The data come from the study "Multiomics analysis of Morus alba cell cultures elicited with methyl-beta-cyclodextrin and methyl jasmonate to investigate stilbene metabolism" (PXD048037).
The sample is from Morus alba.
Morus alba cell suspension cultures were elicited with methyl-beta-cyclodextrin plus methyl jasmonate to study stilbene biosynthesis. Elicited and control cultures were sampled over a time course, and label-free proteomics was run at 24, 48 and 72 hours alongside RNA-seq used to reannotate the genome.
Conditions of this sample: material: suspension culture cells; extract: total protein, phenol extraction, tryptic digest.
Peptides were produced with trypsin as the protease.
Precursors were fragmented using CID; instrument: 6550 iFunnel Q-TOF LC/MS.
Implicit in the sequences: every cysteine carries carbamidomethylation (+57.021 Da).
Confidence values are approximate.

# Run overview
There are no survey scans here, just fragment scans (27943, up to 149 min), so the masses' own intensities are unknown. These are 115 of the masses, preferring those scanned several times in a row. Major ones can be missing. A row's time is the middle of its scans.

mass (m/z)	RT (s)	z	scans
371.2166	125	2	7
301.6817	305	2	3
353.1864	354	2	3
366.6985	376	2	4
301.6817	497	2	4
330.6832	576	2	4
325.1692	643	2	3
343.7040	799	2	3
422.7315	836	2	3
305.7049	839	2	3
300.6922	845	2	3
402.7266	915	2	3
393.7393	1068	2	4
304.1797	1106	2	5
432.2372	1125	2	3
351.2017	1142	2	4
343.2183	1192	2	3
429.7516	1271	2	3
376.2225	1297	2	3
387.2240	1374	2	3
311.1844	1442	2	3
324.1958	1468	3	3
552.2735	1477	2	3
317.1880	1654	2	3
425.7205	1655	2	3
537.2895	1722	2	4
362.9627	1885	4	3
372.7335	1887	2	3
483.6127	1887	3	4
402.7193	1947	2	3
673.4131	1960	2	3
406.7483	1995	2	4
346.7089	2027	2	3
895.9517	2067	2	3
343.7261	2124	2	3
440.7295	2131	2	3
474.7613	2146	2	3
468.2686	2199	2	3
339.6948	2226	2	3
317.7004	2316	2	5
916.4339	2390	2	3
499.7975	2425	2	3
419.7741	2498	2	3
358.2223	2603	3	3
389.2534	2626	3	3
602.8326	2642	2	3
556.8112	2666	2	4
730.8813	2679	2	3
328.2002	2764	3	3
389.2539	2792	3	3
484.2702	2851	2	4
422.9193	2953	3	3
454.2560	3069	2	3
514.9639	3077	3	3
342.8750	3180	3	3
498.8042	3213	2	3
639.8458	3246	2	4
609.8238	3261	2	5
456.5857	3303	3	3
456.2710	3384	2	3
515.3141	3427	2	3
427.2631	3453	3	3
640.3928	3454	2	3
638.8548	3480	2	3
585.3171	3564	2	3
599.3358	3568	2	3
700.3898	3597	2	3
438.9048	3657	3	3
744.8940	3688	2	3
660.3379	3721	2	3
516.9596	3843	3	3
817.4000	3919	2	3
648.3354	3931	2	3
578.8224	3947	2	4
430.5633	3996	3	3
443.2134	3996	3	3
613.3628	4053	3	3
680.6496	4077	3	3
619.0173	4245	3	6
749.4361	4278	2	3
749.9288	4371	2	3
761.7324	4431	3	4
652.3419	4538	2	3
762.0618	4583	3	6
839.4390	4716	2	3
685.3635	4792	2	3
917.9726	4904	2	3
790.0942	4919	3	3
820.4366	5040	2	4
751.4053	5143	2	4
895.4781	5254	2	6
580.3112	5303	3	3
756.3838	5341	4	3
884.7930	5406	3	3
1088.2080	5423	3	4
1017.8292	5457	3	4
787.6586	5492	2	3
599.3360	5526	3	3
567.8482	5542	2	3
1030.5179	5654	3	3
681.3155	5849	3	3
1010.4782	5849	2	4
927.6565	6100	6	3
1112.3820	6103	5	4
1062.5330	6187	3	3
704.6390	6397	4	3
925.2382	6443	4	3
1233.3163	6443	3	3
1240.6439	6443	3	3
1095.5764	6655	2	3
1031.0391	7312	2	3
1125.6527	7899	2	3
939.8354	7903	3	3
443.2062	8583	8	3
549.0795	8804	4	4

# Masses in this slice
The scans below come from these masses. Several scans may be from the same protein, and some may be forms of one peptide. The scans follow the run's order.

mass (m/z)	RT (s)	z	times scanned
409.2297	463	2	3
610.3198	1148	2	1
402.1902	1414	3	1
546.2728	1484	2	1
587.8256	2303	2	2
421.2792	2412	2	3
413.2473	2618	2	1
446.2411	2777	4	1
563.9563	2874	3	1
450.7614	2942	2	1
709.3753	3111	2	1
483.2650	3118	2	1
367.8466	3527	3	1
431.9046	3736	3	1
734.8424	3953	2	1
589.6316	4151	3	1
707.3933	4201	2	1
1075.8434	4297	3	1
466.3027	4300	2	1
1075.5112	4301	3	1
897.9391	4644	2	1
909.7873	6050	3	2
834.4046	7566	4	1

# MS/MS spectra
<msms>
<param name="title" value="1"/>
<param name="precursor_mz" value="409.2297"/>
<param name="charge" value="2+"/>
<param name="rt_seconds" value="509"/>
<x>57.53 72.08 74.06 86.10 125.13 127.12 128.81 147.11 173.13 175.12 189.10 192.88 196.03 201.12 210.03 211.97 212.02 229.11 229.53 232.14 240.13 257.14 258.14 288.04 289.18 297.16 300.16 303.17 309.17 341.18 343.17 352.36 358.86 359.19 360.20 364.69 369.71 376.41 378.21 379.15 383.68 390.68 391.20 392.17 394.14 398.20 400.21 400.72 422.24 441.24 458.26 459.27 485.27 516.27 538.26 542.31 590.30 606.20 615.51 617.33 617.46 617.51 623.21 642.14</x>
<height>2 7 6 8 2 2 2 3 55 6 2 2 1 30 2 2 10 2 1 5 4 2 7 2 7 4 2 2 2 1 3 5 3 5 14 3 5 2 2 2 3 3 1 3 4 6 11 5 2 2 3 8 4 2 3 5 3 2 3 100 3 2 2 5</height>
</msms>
Sequence: TVGTVGAGR (99%)
Explained peaks: 72.08 -> V immonium; 173.13 -> a2; 175.12 -> y1; 201.12 -> b2; 232.14 -> y2; 240.13 -> b3-H2O; 258.14 -> b3; 300.16 -> y7-H2O^2; 303.17 -> y3; 309.17 -> y7^2; 341.18 -> b4-H2O; 343.17 -> y4-NH3; 359.19 -> b4; 360.20 -> y4; 400.72 -> parent-NH3^2; 458.26 -> b5; 459.27 -> y5; 617.33 -> y7

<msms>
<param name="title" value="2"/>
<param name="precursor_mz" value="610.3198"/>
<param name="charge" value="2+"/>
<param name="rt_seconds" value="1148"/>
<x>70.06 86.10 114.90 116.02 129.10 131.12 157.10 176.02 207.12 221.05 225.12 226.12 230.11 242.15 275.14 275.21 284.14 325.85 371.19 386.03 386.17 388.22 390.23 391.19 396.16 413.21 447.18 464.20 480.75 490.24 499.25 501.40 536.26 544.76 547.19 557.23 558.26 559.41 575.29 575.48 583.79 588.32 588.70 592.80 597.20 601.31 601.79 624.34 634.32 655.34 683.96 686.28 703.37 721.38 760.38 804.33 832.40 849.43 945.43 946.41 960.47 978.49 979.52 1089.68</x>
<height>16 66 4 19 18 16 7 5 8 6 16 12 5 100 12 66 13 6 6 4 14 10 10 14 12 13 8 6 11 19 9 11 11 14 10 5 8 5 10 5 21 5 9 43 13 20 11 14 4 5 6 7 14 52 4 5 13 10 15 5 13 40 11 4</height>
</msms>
Sequence: LQEQPSFDKK (99%)
Explained peaks: 70.06 -> P immonium; 86.10 -> L/I immonium; 129.10 -> y1-H2O; 225.12 -> b2-NH3; 242.15 -> b2; 275.21 -> y2; 371.19 -> b3; 390.23 -> y3; 499.25 -> b4; 601.31 -> parent-H2O^2; 624.34 -> y5; 703.37 -> y6-H2O; 721.38 -> y6; 832.40 -> y7-NH3; 849.43 -> y7; 945.43 -> b8; 960.47 -> y8-H2O; 978.49 -> y8

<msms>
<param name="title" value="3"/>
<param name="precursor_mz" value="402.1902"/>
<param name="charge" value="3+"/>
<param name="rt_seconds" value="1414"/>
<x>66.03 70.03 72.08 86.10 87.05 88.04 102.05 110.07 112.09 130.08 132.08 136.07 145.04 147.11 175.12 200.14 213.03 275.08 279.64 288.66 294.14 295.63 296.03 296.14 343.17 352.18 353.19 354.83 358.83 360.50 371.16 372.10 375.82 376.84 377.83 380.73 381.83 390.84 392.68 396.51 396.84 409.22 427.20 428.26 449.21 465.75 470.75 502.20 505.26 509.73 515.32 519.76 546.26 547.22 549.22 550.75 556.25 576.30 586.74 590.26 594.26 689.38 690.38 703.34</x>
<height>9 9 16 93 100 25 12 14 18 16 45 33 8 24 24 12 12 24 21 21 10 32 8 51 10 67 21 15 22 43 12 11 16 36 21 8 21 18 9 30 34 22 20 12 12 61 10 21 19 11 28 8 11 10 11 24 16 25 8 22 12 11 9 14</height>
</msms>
Sequence: NCNLLYHDR (95%)
Explained peaks: 86.10 -> L/I immonium; 87.05 -> a1; 88.04 -> D immonium; 110.07 -> H immonium; 112.09 -> R-NH3 immonium; 136.07 -> Y immonium; 175.12 -> y1; 275.08 -> b2; 295.63 -> y4^2; 343.17 -> y5-H2O^2; 352.18 -> y5^2; 396.51 -> parent-NH3^3; 396.84 -> parent-NH3^3 13C; 427.20 -> y3; 465.75 -> y7^2; 502.20 -> b4; 590.26 -> y4; 703.34 -> y5

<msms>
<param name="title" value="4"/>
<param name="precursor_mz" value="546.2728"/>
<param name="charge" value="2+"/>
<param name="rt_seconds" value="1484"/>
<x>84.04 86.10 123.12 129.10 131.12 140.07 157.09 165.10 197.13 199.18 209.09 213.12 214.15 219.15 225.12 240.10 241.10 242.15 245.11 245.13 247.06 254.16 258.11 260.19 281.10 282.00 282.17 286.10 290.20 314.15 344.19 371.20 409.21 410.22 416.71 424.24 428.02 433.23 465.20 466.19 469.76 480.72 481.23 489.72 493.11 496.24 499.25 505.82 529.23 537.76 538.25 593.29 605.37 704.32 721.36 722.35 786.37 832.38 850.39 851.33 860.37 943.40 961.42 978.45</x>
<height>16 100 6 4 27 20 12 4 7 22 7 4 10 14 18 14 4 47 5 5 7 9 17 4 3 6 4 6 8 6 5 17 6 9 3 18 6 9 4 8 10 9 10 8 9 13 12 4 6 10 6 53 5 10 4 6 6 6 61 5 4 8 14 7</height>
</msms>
Compared with scan 2, this peptide measures about 128.09 Da lighter. The peaks in common include scan 2's b2, b3 and b4. Shifted by that mass: that scan's y5 to 496.24 (y4 here), y6 to 593.29 (y5 here), y8 to 850.39 (y7 here).
Sequence: LQEQPSFDK (99%)
Explained peaks: 86.10 -> L/I immonium; 129.10 -> y1-H2O; 225.12 -> b2-NH3; 242.15 -> b2; 245.11 -> y2-NH3; 371.20 -> b3; 409.21 -> y3; 480.72 -> y8-H2O^2; 481.23 -> y8-H2O^2 13C; 489.72 -> y8^2; 496.24 -> y4; 499.25 -> b4; 537.76 -> parent-NH3^2; 593.29 -> y5; 704.32 -> y6-NH3; 721.36 -> y6; 832.38 -> y7-H2O; 850.39 -> y7; 961.42 -> y8-NH3; 978.45 -> y8

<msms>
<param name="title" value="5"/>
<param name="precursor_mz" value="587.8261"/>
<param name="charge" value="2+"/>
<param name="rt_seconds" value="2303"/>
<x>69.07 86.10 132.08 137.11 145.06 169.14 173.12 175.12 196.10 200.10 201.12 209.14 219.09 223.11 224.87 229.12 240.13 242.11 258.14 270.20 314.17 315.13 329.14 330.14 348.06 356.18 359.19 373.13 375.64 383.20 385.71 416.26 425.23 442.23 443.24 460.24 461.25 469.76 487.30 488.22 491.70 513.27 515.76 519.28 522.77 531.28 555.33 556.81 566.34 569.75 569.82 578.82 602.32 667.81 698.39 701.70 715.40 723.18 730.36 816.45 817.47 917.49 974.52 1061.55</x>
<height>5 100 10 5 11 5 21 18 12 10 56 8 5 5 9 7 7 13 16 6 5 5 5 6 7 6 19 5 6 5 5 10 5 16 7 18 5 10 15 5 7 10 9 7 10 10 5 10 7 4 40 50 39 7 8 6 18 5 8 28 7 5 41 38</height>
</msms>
Sequence: ISGTTIDAQLR (99%)
Explained peaks: 86.10 -> L/I immonium; 173.12 -> a2; 175.12 -> y1; 200.10 -> internal-AQ; 201.12 -> b2; 229.12 -> internal-ID; 240.13 -> b3-H2O; 258.14 -> b3; 359.19 -> b4; 416.26 -> y3; 442.23 -> b5-H2O; 460.24 -> b5; 487.30 -> y4; 522.77 -> y10-NH3^2; 531.28 -> y10^2; 578.82 -> parent-H2O^2; 602.32 -> y5; 698.39 -> y6-NH3; 715.40 -> y6; 816.45 -> y7; 917.49 -> y8; 974.52 -> y9; 1061.55 -> y10

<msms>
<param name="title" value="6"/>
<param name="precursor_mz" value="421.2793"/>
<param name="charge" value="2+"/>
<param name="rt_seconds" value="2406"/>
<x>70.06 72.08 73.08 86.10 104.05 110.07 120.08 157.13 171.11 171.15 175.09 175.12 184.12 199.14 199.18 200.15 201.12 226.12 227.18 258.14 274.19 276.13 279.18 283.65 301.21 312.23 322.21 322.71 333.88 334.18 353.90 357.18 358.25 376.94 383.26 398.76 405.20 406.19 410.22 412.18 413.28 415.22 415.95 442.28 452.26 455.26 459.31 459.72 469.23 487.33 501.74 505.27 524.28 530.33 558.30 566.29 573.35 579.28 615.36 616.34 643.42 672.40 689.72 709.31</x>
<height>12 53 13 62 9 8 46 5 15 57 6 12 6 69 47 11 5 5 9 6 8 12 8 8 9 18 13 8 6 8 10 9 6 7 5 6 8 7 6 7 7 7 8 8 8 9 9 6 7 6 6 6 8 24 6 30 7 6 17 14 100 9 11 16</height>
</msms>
Sequence: none found

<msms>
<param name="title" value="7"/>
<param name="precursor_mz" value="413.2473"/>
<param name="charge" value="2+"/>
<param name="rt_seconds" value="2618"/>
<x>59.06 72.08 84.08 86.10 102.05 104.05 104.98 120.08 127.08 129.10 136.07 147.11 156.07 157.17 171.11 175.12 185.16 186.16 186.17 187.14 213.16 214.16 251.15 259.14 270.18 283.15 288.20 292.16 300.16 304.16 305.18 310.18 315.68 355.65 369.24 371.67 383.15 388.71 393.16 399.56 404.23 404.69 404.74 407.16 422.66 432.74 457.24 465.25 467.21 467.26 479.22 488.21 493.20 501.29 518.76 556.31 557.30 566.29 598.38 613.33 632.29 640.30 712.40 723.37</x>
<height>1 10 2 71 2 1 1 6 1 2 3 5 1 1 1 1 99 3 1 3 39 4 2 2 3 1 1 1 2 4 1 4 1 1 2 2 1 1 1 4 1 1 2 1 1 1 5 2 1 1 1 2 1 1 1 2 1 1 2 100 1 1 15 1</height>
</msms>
Sequence: IVGVFYK (99%)
Explained peaks: 72.08 -> V immonium; 84.08 -> K-NH3 immonium; 86.10 -> L/I immonium; 120.08 -> F immonium; 129.10 -> y1-H2O; 136.07 -> Y immonium; 147.11 -> y1; 185.16 -> a2; 213.16 -> b2; 270.18 -> b3; 292.16 -> y2-H2O; 310.18 -> y2; 369.24 -> b4; 404.23 -> parent-H2O^2; 404.74 -> parent-NH3^2; 457.24 -> y3; 556.31 -> y4; 613.33 -> y5; 712.40 -> y6

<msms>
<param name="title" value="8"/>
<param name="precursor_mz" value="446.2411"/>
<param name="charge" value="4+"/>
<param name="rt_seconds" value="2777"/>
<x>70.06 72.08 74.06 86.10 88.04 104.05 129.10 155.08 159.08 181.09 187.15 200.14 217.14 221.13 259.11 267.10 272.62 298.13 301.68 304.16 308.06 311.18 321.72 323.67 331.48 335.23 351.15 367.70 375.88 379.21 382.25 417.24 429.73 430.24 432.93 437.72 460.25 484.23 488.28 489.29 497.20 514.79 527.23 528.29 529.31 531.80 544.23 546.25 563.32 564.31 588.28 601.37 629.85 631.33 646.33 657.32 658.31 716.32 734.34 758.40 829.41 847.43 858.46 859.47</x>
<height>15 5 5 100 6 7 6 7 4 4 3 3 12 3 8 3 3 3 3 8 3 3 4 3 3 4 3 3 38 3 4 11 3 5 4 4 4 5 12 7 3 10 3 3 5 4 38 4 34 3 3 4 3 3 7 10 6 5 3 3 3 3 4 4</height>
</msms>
Sequence: KGENDLPGLTDIEKPR (90%)
Explained peaks: 70.06 -> P immonium; 74.06 -> T immonium; 86.10 -> L/I immonium; 155.08 -> internal-PG; 272.62 -> b5^2; 298.13 -> b3-NH3; 367.70 -> y13^4; 375.88 -> y10^3; 379.21 -> y6^2; 429.73 -> y7^2; 484.23 -> internal-PGLTD; 514.79 -> y9^2; 529.31 -> y4; 544.23 -> b5; 563.32 -> y10^2; 657.32 -> b6; 858.46 -> y7

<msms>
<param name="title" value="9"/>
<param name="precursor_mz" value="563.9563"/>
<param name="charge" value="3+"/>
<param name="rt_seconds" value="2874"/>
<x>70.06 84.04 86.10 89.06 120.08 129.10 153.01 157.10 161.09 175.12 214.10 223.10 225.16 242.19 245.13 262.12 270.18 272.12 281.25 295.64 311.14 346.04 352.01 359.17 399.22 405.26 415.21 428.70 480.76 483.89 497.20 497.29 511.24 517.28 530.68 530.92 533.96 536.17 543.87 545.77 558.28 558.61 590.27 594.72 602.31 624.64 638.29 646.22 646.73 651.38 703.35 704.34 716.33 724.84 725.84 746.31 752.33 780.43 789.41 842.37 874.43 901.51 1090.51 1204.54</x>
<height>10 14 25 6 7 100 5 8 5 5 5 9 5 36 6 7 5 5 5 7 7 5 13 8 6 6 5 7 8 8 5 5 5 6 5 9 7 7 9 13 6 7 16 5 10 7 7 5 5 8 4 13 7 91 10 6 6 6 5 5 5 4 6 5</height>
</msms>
Relative to scan 3, the neutral mass is about 485.30 Da heavier. Recurring here: scan 3's y1, y4, y4^2 and y5.
Sequence: LKPFNCNLLYHDR (99%)
Explained peaks: 70.06 -> P immonium; 86.10 -> L/I immonium; 120.08 -> F immonium; 175.12 -> y1; 225.16 -> b2-NH3; 242.19 -> b2; 295.64 -> y4^2; 359.17 -> internal-PFN; 558.28 -> parent-NH3^3; 558.61 -> parent-NH3^3 13C; 590.27 -> y4; 703.35 -> y5; 716.33 -> y11-NH3^2; 724.84 -> y11^2; 874.43 -> b7; 1090.51 -> y8; 1204.54 -> y9

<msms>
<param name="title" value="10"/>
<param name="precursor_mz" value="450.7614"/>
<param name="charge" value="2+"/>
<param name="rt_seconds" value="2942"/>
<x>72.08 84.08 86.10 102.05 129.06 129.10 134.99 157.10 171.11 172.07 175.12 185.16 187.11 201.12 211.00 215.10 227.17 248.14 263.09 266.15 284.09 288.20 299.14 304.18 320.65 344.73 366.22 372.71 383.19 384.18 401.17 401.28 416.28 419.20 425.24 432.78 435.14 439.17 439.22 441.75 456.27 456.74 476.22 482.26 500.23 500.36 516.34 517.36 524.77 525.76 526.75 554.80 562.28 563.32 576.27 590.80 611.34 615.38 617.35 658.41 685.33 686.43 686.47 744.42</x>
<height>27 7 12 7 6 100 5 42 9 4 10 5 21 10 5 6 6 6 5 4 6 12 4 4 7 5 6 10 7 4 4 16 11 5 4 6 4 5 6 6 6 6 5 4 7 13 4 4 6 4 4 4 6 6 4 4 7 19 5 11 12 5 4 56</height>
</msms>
Sequence: GVEDVLLR (99%)
Explained peaks: 72.08 -> V immonium; 86.10 -> L/I immonium; 129.10 -> a2; 157.10 -> b2; 175.12 -> y1; 187.11 -> internal-DV-CO; 215.10 -> internal-DV; 288.20 -> y2; 372.71 -> y6^2; 401.17 -> b4; 401.28 -> y3; 441.75 -> parent-H2O^2; 500.23 -> b5; 500.36 -> y4; 615.38 -> y5; 744.42 -> y6

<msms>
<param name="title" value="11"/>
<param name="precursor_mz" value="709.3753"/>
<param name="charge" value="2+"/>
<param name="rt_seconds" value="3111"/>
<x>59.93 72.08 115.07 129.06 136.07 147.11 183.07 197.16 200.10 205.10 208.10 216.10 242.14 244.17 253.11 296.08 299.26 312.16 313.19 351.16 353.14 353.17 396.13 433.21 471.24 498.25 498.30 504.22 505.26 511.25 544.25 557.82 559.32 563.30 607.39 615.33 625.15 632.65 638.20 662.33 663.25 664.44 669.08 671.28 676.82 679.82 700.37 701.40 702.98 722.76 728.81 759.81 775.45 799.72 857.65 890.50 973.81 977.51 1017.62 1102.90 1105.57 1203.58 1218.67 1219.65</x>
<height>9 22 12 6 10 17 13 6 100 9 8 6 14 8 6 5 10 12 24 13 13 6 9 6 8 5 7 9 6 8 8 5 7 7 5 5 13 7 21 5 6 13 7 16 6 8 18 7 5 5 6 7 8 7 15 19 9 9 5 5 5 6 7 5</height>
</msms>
Sequence: AQLQSDVLSLSEK (90%)
Explained peaks: 72.08 -> V immonium; 147.11 -> y1; 200.10 -> b2; 313.19 -> b3; 511.25 -> b5-NH3; 563.30 -> y5; 700.37 -> parent-H2O^2; 775.45 -> y7; 977.51 -> y9; 1105.57 -> y10; 1218.67 -> y11

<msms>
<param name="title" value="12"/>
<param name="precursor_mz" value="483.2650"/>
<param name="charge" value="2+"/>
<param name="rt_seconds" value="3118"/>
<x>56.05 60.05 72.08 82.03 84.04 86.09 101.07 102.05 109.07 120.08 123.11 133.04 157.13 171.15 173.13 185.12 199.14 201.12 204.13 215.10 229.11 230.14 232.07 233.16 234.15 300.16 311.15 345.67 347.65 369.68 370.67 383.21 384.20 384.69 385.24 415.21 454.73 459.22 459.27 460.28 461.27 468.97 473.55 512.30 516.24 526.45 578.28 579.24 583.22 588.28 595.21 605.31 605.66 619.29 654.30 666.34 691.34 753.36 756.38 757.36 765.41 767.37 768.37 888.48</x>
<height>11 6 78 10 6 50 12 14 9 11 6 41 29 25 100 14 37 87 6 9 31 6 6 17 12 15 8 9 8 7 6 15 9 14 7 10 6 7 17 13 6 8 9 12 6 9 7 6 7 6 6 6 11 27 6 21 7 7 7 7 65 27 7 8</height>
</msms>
Sequence: SLVDFAVSK (80%)
Explained peaks: 72.08 -> V immonium; 86.09 -> L/I immonium; 120.08 -> F immonium; 173.13 -> a2; 201.12 -> b2; 215.10 -> internal-VD; 234.15 -> y2; 383.21 -> y7^2; 415.21 -> b4; 666.34 -> y6; 765.41 -> y7

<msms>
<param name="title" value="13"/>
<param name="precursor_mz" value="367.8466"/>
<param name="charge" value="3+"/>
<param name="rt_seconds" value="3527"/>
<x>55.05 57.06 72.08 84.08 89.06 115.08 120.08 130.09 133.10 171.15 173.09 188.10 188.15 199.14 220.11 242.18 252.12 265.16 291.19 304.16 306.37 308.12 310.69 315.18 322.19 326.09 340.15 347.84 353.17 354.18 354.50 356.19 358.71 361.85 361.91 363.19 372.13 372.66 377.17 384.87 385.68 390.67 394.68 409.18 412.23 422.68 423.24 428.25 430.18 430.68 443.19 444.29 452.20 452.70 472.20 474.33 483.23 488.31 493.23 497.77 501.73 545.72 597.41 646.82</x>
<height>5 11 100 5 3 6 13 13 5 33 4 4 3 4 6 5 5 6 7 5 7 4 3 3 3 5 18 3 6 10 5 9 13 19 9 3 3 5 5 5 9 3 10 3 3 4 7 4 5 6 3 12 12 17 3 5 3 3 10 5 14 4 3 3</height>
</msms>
Sequence: unidentified

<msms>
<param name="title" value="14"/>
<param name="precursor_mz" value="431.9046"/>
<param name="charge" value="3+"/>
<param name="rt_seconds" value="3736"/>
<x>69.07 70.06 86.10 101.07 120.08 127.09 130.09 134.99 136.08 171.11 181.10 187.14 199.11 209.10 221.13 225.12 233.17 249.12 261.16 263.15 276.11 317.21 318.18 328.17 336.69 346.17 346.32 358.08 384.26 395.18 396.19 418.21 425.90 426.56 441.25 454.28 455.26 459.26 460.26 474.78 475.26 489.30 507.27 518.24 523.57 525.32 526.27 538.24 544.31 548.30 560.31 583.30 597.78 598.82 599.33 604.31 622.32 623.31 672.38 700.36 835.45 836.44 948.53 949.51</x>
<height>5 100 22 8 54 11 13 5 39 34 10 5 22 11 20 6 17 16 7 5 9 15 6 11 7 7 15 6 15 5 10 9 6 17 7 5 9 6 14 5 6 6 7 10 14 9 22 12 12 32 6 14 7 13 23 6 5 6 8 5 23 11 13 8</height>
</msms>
Sequence: PTFIYFAHGLK (99%)
Explained peaks: 70.06 -> P immonium; 86.10 -> L/I immonium; 120.08 -> F immonium; 130.09 -> y1-NH3; 136.08 -> Y immonium; 171.11 -> a2; 181.10 -> b2-H2O; 199.11 -> b2; 209.10 -> internal-AH; 221.13 -> internal-TF-CO; 249.12 -> internal-TF; 261.16 -> internal-FI; 317.21 -> y3; 318.18 -> a3; 328.17 -> b3-H2O; 336.69 -> y6^2; 346.17 -> b3; 425.90 -> parent-H2O^3; 441.25 -> b4-H2O; 454.28 -> y4; 459.26 -> b4; 525.32 -> y5; 548.30 -> y9^2; 598.82 -> y10^2; 604.31 -> b5-H2O; 622.32 -> b5; 672.38 -> y6; 835.45 -> y7; 948.53 -> y8

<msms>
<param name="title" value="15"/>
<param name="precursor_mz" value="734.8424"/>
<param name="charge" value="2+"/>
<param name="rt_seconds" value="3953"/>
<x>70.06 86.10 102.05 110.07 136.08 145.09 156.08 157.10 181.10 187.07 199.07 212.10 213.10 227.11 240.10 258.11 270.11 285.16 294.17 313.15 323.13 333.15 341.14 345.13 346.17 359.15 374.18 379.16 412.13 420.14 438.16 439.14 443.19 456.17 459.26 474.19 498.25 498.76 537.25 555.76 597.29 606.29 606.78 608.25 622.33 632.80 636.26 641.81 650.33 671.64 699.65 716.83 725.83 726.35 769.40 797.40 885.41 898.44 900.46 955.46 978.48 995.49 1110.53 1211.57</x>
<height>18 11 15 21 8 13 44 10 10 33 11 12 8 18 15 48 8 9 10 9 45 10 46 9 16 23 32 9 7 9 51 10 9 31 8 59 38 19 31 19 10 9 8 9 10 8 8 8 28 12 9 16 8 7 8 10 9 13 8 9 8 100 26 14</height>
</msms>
Sequence: EGATDPTFIYFAH (99%)
Explained peaks: 70.06 -> P immonium; 86.10 -> L/I immonium; 110.07 -> H immonium; 136.08 -> Y immonium; 156.08 -> y1; 187.07 -> b2; 227.11 -> y2; 240.10 -> b3-H2O; 258.11 -> b3; 341.14 -> b4-H2O; 359.15 -> b4; 374.18 -> y3; 456.17 -> b5-H2O; 459.26 -> internal-PTFI; 474.19 -> b5; 498.25 -> y8^2; 537.25 -> y4; 555.76 -> y9^2; 597.29 -> y10-H2O^2; 606.29 -> y10^2; 632.80 -> y11-H2O^2; 641.81 -> y11^2; 650.33 -> y5; 725.83 -> parent-H2O^2; 797.40 -> y6; 898.44 -> y7; 995.49 -> y8; 1110.53 -> y9; 1211.57 -> y10

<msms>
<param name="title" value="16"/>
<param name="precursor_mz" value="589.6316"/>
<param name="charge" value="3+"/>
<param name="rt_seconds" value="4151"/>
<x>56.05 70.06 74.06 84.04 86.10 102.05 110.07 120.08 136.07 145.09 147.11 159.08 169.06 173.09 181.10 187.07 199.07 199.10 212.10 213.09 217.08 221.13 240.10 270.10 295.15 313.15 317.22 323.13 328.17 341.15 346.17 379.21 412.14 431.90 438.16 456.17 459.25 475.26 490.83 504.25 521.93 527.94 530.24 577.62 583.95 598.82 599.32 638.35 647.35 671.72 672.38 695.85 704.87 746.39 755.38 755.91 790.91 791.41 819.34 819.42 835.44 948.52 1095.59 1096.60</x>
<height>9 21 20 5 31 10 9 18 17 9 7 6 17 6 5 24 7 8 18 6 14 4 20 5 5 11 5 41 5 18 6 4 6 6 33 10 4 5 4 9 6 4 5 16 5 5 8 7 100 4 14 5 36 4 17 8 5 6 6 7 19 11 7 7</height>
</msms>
Compared with scan 15, this peptide measures about 298.20 Da heavier. The peaks in common include that scan's b2. Moved by the same mass, divided by the ion's charge: scan 15's y3 to 672.38 (y6 here), y4 to 835.44 (y7 here), y5 to 948.52 (y8 here), y6 to 1095.59 (y9 here), y8^2 to 647.35 (y11^2 here).
Sequence: EGATDPTFIYFAHGLK (99%)
Explained peaks: 70.06 -> P immonium; 74.06 -> y1^2; 84.04 -> E-H2O immonium; 86.10 -> L/I immonium; 102.05 -> a1; 110.07 -> H immonium; 120.08 -> F immonium; 136.07 -> Y immonium; 147.11 -> y1; 159.08 -> a2; 169.06 -> b2-H2O; 173.09 -> internal-AT; 181.10 -> internal-PT-H2O; 187.07 -> b2; 199.10 -> internal-PT; 217.08 -> internal-TD; 240.10 -> b3-H2O; 317.22 -> y3; 328.17 -> internal-PTF-H2O; 341.15 -> b4-H2O; 346.17 -> internal-PTF; 379.21 -> internal-AHGL; 456.17 -> b5-H2O; 583.95 -> parent-NH3^3; 598.82 -> y10^2; 638.35 -> y11-H2O^2; 647.35 -> y11^2; 672.38 -> y6; 695.85 -> y12-H2O^2; 704.87 -> y12^2; 746.39 -> y13-H2O^2; 755.38 -> y13^2; 790.91 -> y14^2; 791.41 -> y14^2 13C; 819.34 -> b8; 819.42 -> y15^2; 835.44 -> y7; 948.52 -> y8; 1095.59 -> y9; 1096.60 -> y9 13C

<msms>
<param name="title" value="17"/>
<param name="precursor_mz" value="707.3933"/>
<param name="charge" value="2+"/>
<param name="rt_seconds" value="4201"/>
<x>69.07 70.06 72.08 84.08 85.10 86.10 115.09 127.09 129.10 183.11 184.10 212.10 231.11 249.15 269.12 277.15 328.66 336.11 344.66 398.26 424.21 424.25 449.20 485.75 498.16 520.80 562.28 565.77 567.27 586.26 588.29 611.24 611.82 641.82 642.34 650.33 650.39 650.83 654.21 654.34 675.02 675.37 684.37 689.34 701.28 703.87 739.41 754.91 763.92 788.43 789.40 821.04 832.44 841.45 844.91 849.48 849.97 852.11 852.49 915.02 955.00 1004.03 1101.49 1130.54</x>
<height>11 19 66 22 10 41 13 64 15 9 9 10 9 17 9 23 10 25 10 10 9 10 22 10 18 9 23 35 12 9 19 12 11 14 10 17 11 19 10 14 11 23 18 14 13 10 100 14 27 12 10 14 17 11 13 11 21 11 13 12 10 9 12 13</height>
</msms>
Sequence: IYGDIIPPALADR (90%)
Explained peaks: 70.06 -> P immonium; 86.10 -> L/I immonium; 249.15 -> a2; 277.15 -> b2; 449.20 -> b4; 562.28 -> b5; 642.34 -> y12-NH3^2; 650.83 -> y12^2; 675.37 -> b6; 739.41 -> y7; 852.49 -> y8

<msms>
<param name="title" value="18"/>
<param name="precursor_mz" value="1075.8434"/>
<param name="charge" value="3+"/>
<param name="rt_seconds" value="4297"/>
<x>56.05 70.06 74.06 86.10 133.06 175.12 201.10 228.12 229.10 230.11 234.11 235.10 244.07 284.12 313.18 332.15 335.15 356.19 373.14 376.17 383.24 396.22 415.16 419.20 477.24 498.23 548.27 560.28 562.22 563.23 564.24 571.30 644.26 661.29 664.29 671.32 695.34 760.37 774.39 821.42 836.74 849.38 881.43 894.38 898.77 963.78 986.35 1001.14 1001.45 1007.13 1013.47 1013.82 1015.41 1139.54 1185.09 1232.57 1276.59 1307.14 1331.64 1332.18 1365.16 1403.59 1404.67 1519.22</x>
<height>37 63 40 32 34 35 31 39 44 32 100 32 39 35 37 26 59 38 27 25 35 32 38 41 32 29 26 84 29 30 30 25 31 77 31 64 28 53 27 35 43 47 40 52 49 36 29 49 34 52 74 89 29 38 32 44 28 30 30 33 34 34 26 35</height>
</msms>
Sequence: WVVQGAIDVNIGANPSAEGADADEAVDDQAAR picked at isotope +1 (55%)
Explained peaks: 70.06 -> P immonium; 86.10 -> L/I immonium; 175.12 -> y1; 560.28 -> y5; 894.38 -> y18^2; 1013.47 -> y31^3; 1403.59 -> y14

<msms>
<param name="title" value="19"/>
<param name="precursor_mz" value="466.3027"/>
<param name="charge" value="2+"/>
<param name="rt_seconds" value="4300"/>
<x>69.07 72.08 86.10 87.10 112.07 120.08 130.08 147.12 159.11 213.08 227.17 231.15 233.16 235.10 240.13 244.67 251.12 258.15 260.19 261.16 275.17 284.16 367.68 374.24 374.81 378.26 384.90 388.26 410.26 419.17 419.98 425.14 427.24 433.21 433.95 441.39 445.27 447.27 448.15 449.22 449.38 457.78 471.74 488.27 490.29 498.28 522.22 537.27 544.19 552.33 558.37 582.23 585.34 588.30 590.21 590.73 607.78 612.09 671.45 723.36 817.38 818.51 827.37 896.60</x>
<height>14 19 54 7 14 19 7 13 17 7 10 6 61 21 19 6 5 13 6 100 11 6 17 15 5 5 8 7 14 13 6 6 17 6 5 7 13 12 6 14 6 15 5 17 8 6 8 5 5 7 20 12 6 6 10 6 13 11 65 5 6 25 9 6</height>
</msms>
Sequence: LFLIGLQK (50%); else LFLLGLQK (50%)
The I/L forms fit the peaks equally well.
Explained peaks for the first candidate: 86.10 -> L/I immonium; 87.10 -> L/I immonium 13C; 120.08 -> F immonium; 233.16 -> a2; 261.16 -> b2; 275.17 -> y2; 374.24 -> b3; 388.26 -> y3; 445.27 -> y4; 558.37 -> y5; 671.45 -> y6; 818.51 -> y7

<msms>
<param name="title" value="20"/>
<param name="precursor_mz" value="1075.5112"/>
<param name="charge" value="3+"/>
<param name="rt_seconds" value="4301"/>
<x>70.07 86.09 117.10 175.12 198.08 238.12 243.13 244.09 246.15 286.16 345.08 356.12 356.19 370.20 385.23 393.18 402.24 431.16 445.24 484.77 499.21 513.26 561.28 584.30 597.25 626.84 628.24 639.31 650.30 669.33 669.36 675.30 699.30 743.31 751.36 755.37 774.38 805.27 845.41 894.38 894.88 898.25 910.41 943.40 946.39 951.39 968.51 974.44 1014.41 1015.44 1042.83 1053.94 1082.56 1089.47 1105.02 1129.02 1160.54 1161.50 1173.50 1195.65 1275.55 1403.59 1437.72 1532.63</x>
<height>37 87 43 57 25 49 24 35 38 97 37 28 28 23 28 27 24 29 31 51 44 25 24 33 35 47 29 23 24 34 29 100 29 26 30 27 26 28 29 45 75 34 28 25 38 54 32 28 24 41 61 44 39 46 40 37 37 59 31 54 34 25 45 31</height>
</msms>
Sequence: WVVQGAIDVNIGANPSAEGADADEAVDDQAAR (99%)
Explained peaks: 70.07 -> P immonium; 86.09 -> L/I immonium; 175.12 -> y1; 246.15 -> y2; 286.16 -> b2; 385.23 -> b3; 445.24 -> y4; 675.30 -> y6; 774.38 -> y7; 845.41 -> y8; 894.38 -> y18^2; 894.88 -> y18^2 13C; 951.39 -> y19^2; 968.51 -> b9; 974.44 -> y9; 1015.44 -> y21^2; 1082.56 -> b10; 1089.47 -> y10; 1129.02 -> y23^2; 1160.54 -> y11; 1195.65 -> b11; 1275.55 -> y12; 1403.59 -> y14; 1437.72 -> b14; 1532.63 -> y15

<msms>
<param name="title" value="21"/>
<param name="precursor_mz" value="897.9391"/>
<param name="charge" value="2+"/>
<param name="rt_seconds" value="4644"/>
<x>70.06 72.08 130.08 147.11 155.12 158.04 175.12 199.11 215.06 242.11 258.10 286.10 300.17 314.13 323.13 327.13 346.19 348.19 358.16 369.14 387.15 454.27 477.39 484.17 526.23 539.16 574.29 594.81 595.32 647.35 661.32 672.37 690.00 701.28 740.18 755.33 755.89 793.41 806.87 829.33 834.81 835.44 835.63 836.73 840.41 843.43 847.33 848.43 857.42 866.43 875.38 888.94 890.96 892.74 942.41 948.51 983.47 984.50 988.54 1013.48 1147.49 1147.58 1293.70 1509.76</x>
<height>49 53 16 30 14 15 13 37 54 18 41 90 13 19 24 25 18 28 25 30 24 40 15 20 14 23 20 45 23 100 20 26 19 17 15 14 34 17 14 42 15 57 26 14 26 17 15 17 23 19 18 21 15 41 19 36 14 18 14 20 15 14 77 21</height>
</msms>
Against scan 16, the neutral mass is about 27.99 Da heavier. The peaks in common include that scan's y1, y6, y7, y8 and y11^2. Shifted by that mass: that scan's b2 to 215.06, b8 to 847.33.
Sequence: [Formyl]-EGATDPTFIYFAHGLK (85%)
Explained peaks: 70.06 -> P immonium; 147.11 -> y1; 199.11 -> internal-PT; 215.06 -> b2; 258.10 -> a3; 286.10 -> b3; 314.13 -> internal-TDP; 369.14 -> b4-H2O; 387.15 -> b4; 454.27 -> y4; 484.17 -> b5-H2O; 647.35 -> y11^2; 672.37 -> y6; 829.33 -> b8-H2O; 835.44 -> y7; 847.33 -> b8; 888.94 -> parent-H2O^2; 942.41 -> b9-H2O; 948.51 -> y8; 1293.70 -> y11; 1509.76 -> y13

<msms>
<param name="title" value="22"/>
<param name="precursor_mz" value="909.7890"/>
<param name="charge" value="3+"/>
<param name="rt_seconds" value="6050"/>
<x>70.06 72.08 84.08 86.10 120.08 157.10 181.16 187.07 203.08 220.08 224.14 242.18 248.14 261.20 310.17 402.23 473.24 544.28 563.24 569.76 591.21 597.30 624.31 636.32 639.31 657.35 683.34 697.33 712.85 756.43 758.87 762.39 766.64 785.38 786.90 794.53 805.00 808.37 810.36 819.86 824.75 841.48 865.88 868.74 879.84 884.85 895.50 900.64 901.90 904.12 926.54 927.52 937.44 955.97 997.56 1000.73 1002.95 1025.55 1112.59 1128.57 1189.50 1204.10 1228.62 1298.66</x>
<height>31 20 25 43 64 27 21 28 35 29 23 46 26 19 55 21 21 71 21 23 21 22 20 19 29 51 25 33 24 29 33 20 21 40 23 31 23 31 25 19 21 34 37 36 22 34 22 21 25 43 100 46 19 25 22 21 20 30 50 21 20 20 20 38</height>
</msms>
Sequence: LKDFQFFVGESMADDAGLVLAYYK (99%)
Explained peaks: 72.08 -> V immonium; 84.08 -> K-NH3 immonium; 86.10 -> L/I immonium; 120.08 -> F immonium; 157.10 -> internal-VG; 187.07 -> internal-GE; 242.18 -> b2; 310.17 -> y2; 473.24 -> y3; 544.28 -> y4; 597.30 -> b10-H2O^2; 657.35 -> y5; 756.43 -> y6; 758.87 -> y14^2; 762.39 -> b6-NH3; 808.37 -> b14^2; 865.88 -> b15^2; 904.12 -> parent-NH3^3; 926.54 -> y8; 997.56 -> y9; 1025.55 -> b8; 1112.59 -> y10; 1298.66 -> b11

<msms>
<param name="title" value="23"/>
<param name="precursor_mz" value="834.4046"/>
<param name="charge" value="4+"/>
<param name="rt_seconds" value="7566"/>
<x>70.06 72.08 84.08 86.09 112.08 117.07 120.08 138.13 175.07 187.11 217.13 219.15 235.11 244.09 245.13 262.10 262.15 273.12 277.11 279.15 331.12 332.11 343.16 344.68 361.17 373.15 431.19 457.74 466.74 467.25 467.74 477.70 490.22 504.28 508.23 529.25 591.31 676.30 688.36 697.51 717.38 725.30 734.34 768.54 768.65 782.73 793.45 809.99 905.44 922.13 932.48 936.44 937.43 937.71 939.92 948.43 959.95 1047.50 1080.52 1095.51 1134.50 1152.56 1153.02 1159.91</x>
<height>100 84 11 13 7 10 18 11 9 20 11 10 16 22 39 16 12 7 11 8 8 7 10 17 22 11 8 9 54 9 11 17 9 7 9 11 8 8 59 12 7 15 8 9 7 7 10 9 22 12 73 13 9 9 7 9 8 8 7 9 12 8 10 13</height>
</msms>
Sequence: SSSVFDPFSLDVWDPFKDFSVPFPSELSR (40%)
Explained peaks: 70.06 -> P immonium; 72.08 -> V immonium; 84.08 -> K-NH3 immonium; 86.09 -> L/I immonium; 120.08 -> F immonium; 175.07 -> b2; 187.11 -> internal-SV; 235.11 -> internal-FS; 244.09 -> b3-H2O; 245.13 -> y2-NH3; 262.10 -> b3; 262.15 -> y2; 343.16 -> b4-H2O; 361.17 -> b4; 457.74 -> y8-H2O^2; 466.74 -> y8^2; 490.22 -> b5-H2O; 504.28 -> y4; 508.23 -> b5; 591.31 -> y5; 688.36 -> y6; 932.48 -> y8

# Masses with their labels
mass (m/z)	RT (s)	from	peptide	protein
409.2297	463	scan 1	TVGTVGAGR	Formate dehydrogenase, mitochondrial (W9SX88)
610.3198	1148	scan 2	LQEQPSFDKK	Translationally-controlled tumor protein homolog (W9RVE9)
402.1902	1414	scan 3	NCNLLYHDR	Formate dehydrogenase, mitochondrial (W9SX88)
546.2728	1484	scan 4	LQEQPSFDK	Translationally-controlled tumor protein homolog (W9RVE9)
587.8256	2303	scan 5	ISGTTIDAQLR	Formate dehydrogenase, mitochondrial (W9SX88)
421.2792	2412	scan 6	unknown	-
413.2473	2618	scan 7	IVGVFYK	Formate dehydrogenase, mitochondrial (W9SX88)
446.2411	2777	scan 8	KGENDLPGLTDIEKPR	non-specific serine/threonine protein kinase (W9RID5)
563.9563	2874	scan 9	LKPFNCNLLYHDR	Formate dehydrogenase, mitochondrial (W9SX88)
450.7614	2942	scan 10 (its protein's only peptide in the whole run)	GVEDVLLR	Programmed cell death protein 5 (W9RM62) (rests on one peptide)
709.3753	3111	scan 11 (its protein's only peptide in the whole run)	AQLQSDVLSLSEK	NAB domain-containing protein (W9RR86) (rests on one peptide)
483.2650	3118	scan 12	SLVDFAVSK (uncertain)	Momilactone A synthase (W9S0C3), if the peptide is right
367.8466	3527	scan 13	unknown	-
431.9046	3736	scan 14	PTFIYFAHGLK	Translationally-controlled tumor protein homolog (W9RVE9)
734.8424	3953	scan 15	EGATDPTFIYFAH	Translationally-controlled tumor protein homolog (W9RVE9)
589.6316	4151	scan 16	EGATDPTFIYFAHGLK	Translationally-controlled tumor protein homolog (W9RVE9)
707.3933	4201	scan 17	IYGDIIPPALADR	Succinate-semialdehyde dehydrogenase (W9RD35)
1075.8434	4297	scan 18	WVVQGAIDVNIGANPSAEGADADEAVDDQAAR picked at isotope +1 (uncertain)	Translationally-controlled tumor protein homolog (W9RVE9), if the peptide is right
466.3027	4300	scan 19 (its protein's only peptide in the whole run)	LFLIGLQK (I or L uncertain)	Transcription factor (W9R6M0) (rests on one peptide)
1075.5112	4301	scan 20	WVVQGAIDVNIGANPSAEGADADEAVDDQAAR	Translationally-controlled tumor protein homolog (W9RVE9)
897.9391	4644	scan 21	[Formyl]-EGATDPTFIYFAHGLK	Translationally-controlled tumor protein homolog (W9RVE9)
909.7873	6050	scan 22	LKDFQFFVGESMADDAGLVLAYYK	Translationally-controlled tumor protein homolog (W9RVE9)
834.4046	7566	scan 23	SSSVFDPFSLDVWDPFKDFSVPFPSELSR (only a guess)	-

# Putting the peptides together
- Scans 1, 3, 5, 7 and 9: 5 peptides of Formate dehydrogenase, mitochondrial (L484_008428, W9SX88, Morus notabilis). These scans cover residues 37-43, 198-206, 215-227 and 338-348 of its 383 residues.
- Scans 2, 4, 14, 15, 16, 20, 21 and 22: 7 peptides of Translationally-controlled tumor protein homolog (L484_023512, W9RVE9, Morus notabilis). These scans cover residues 35-66, 76-85 and 125-164 of its 168 residues. Scan 18 may belong here too.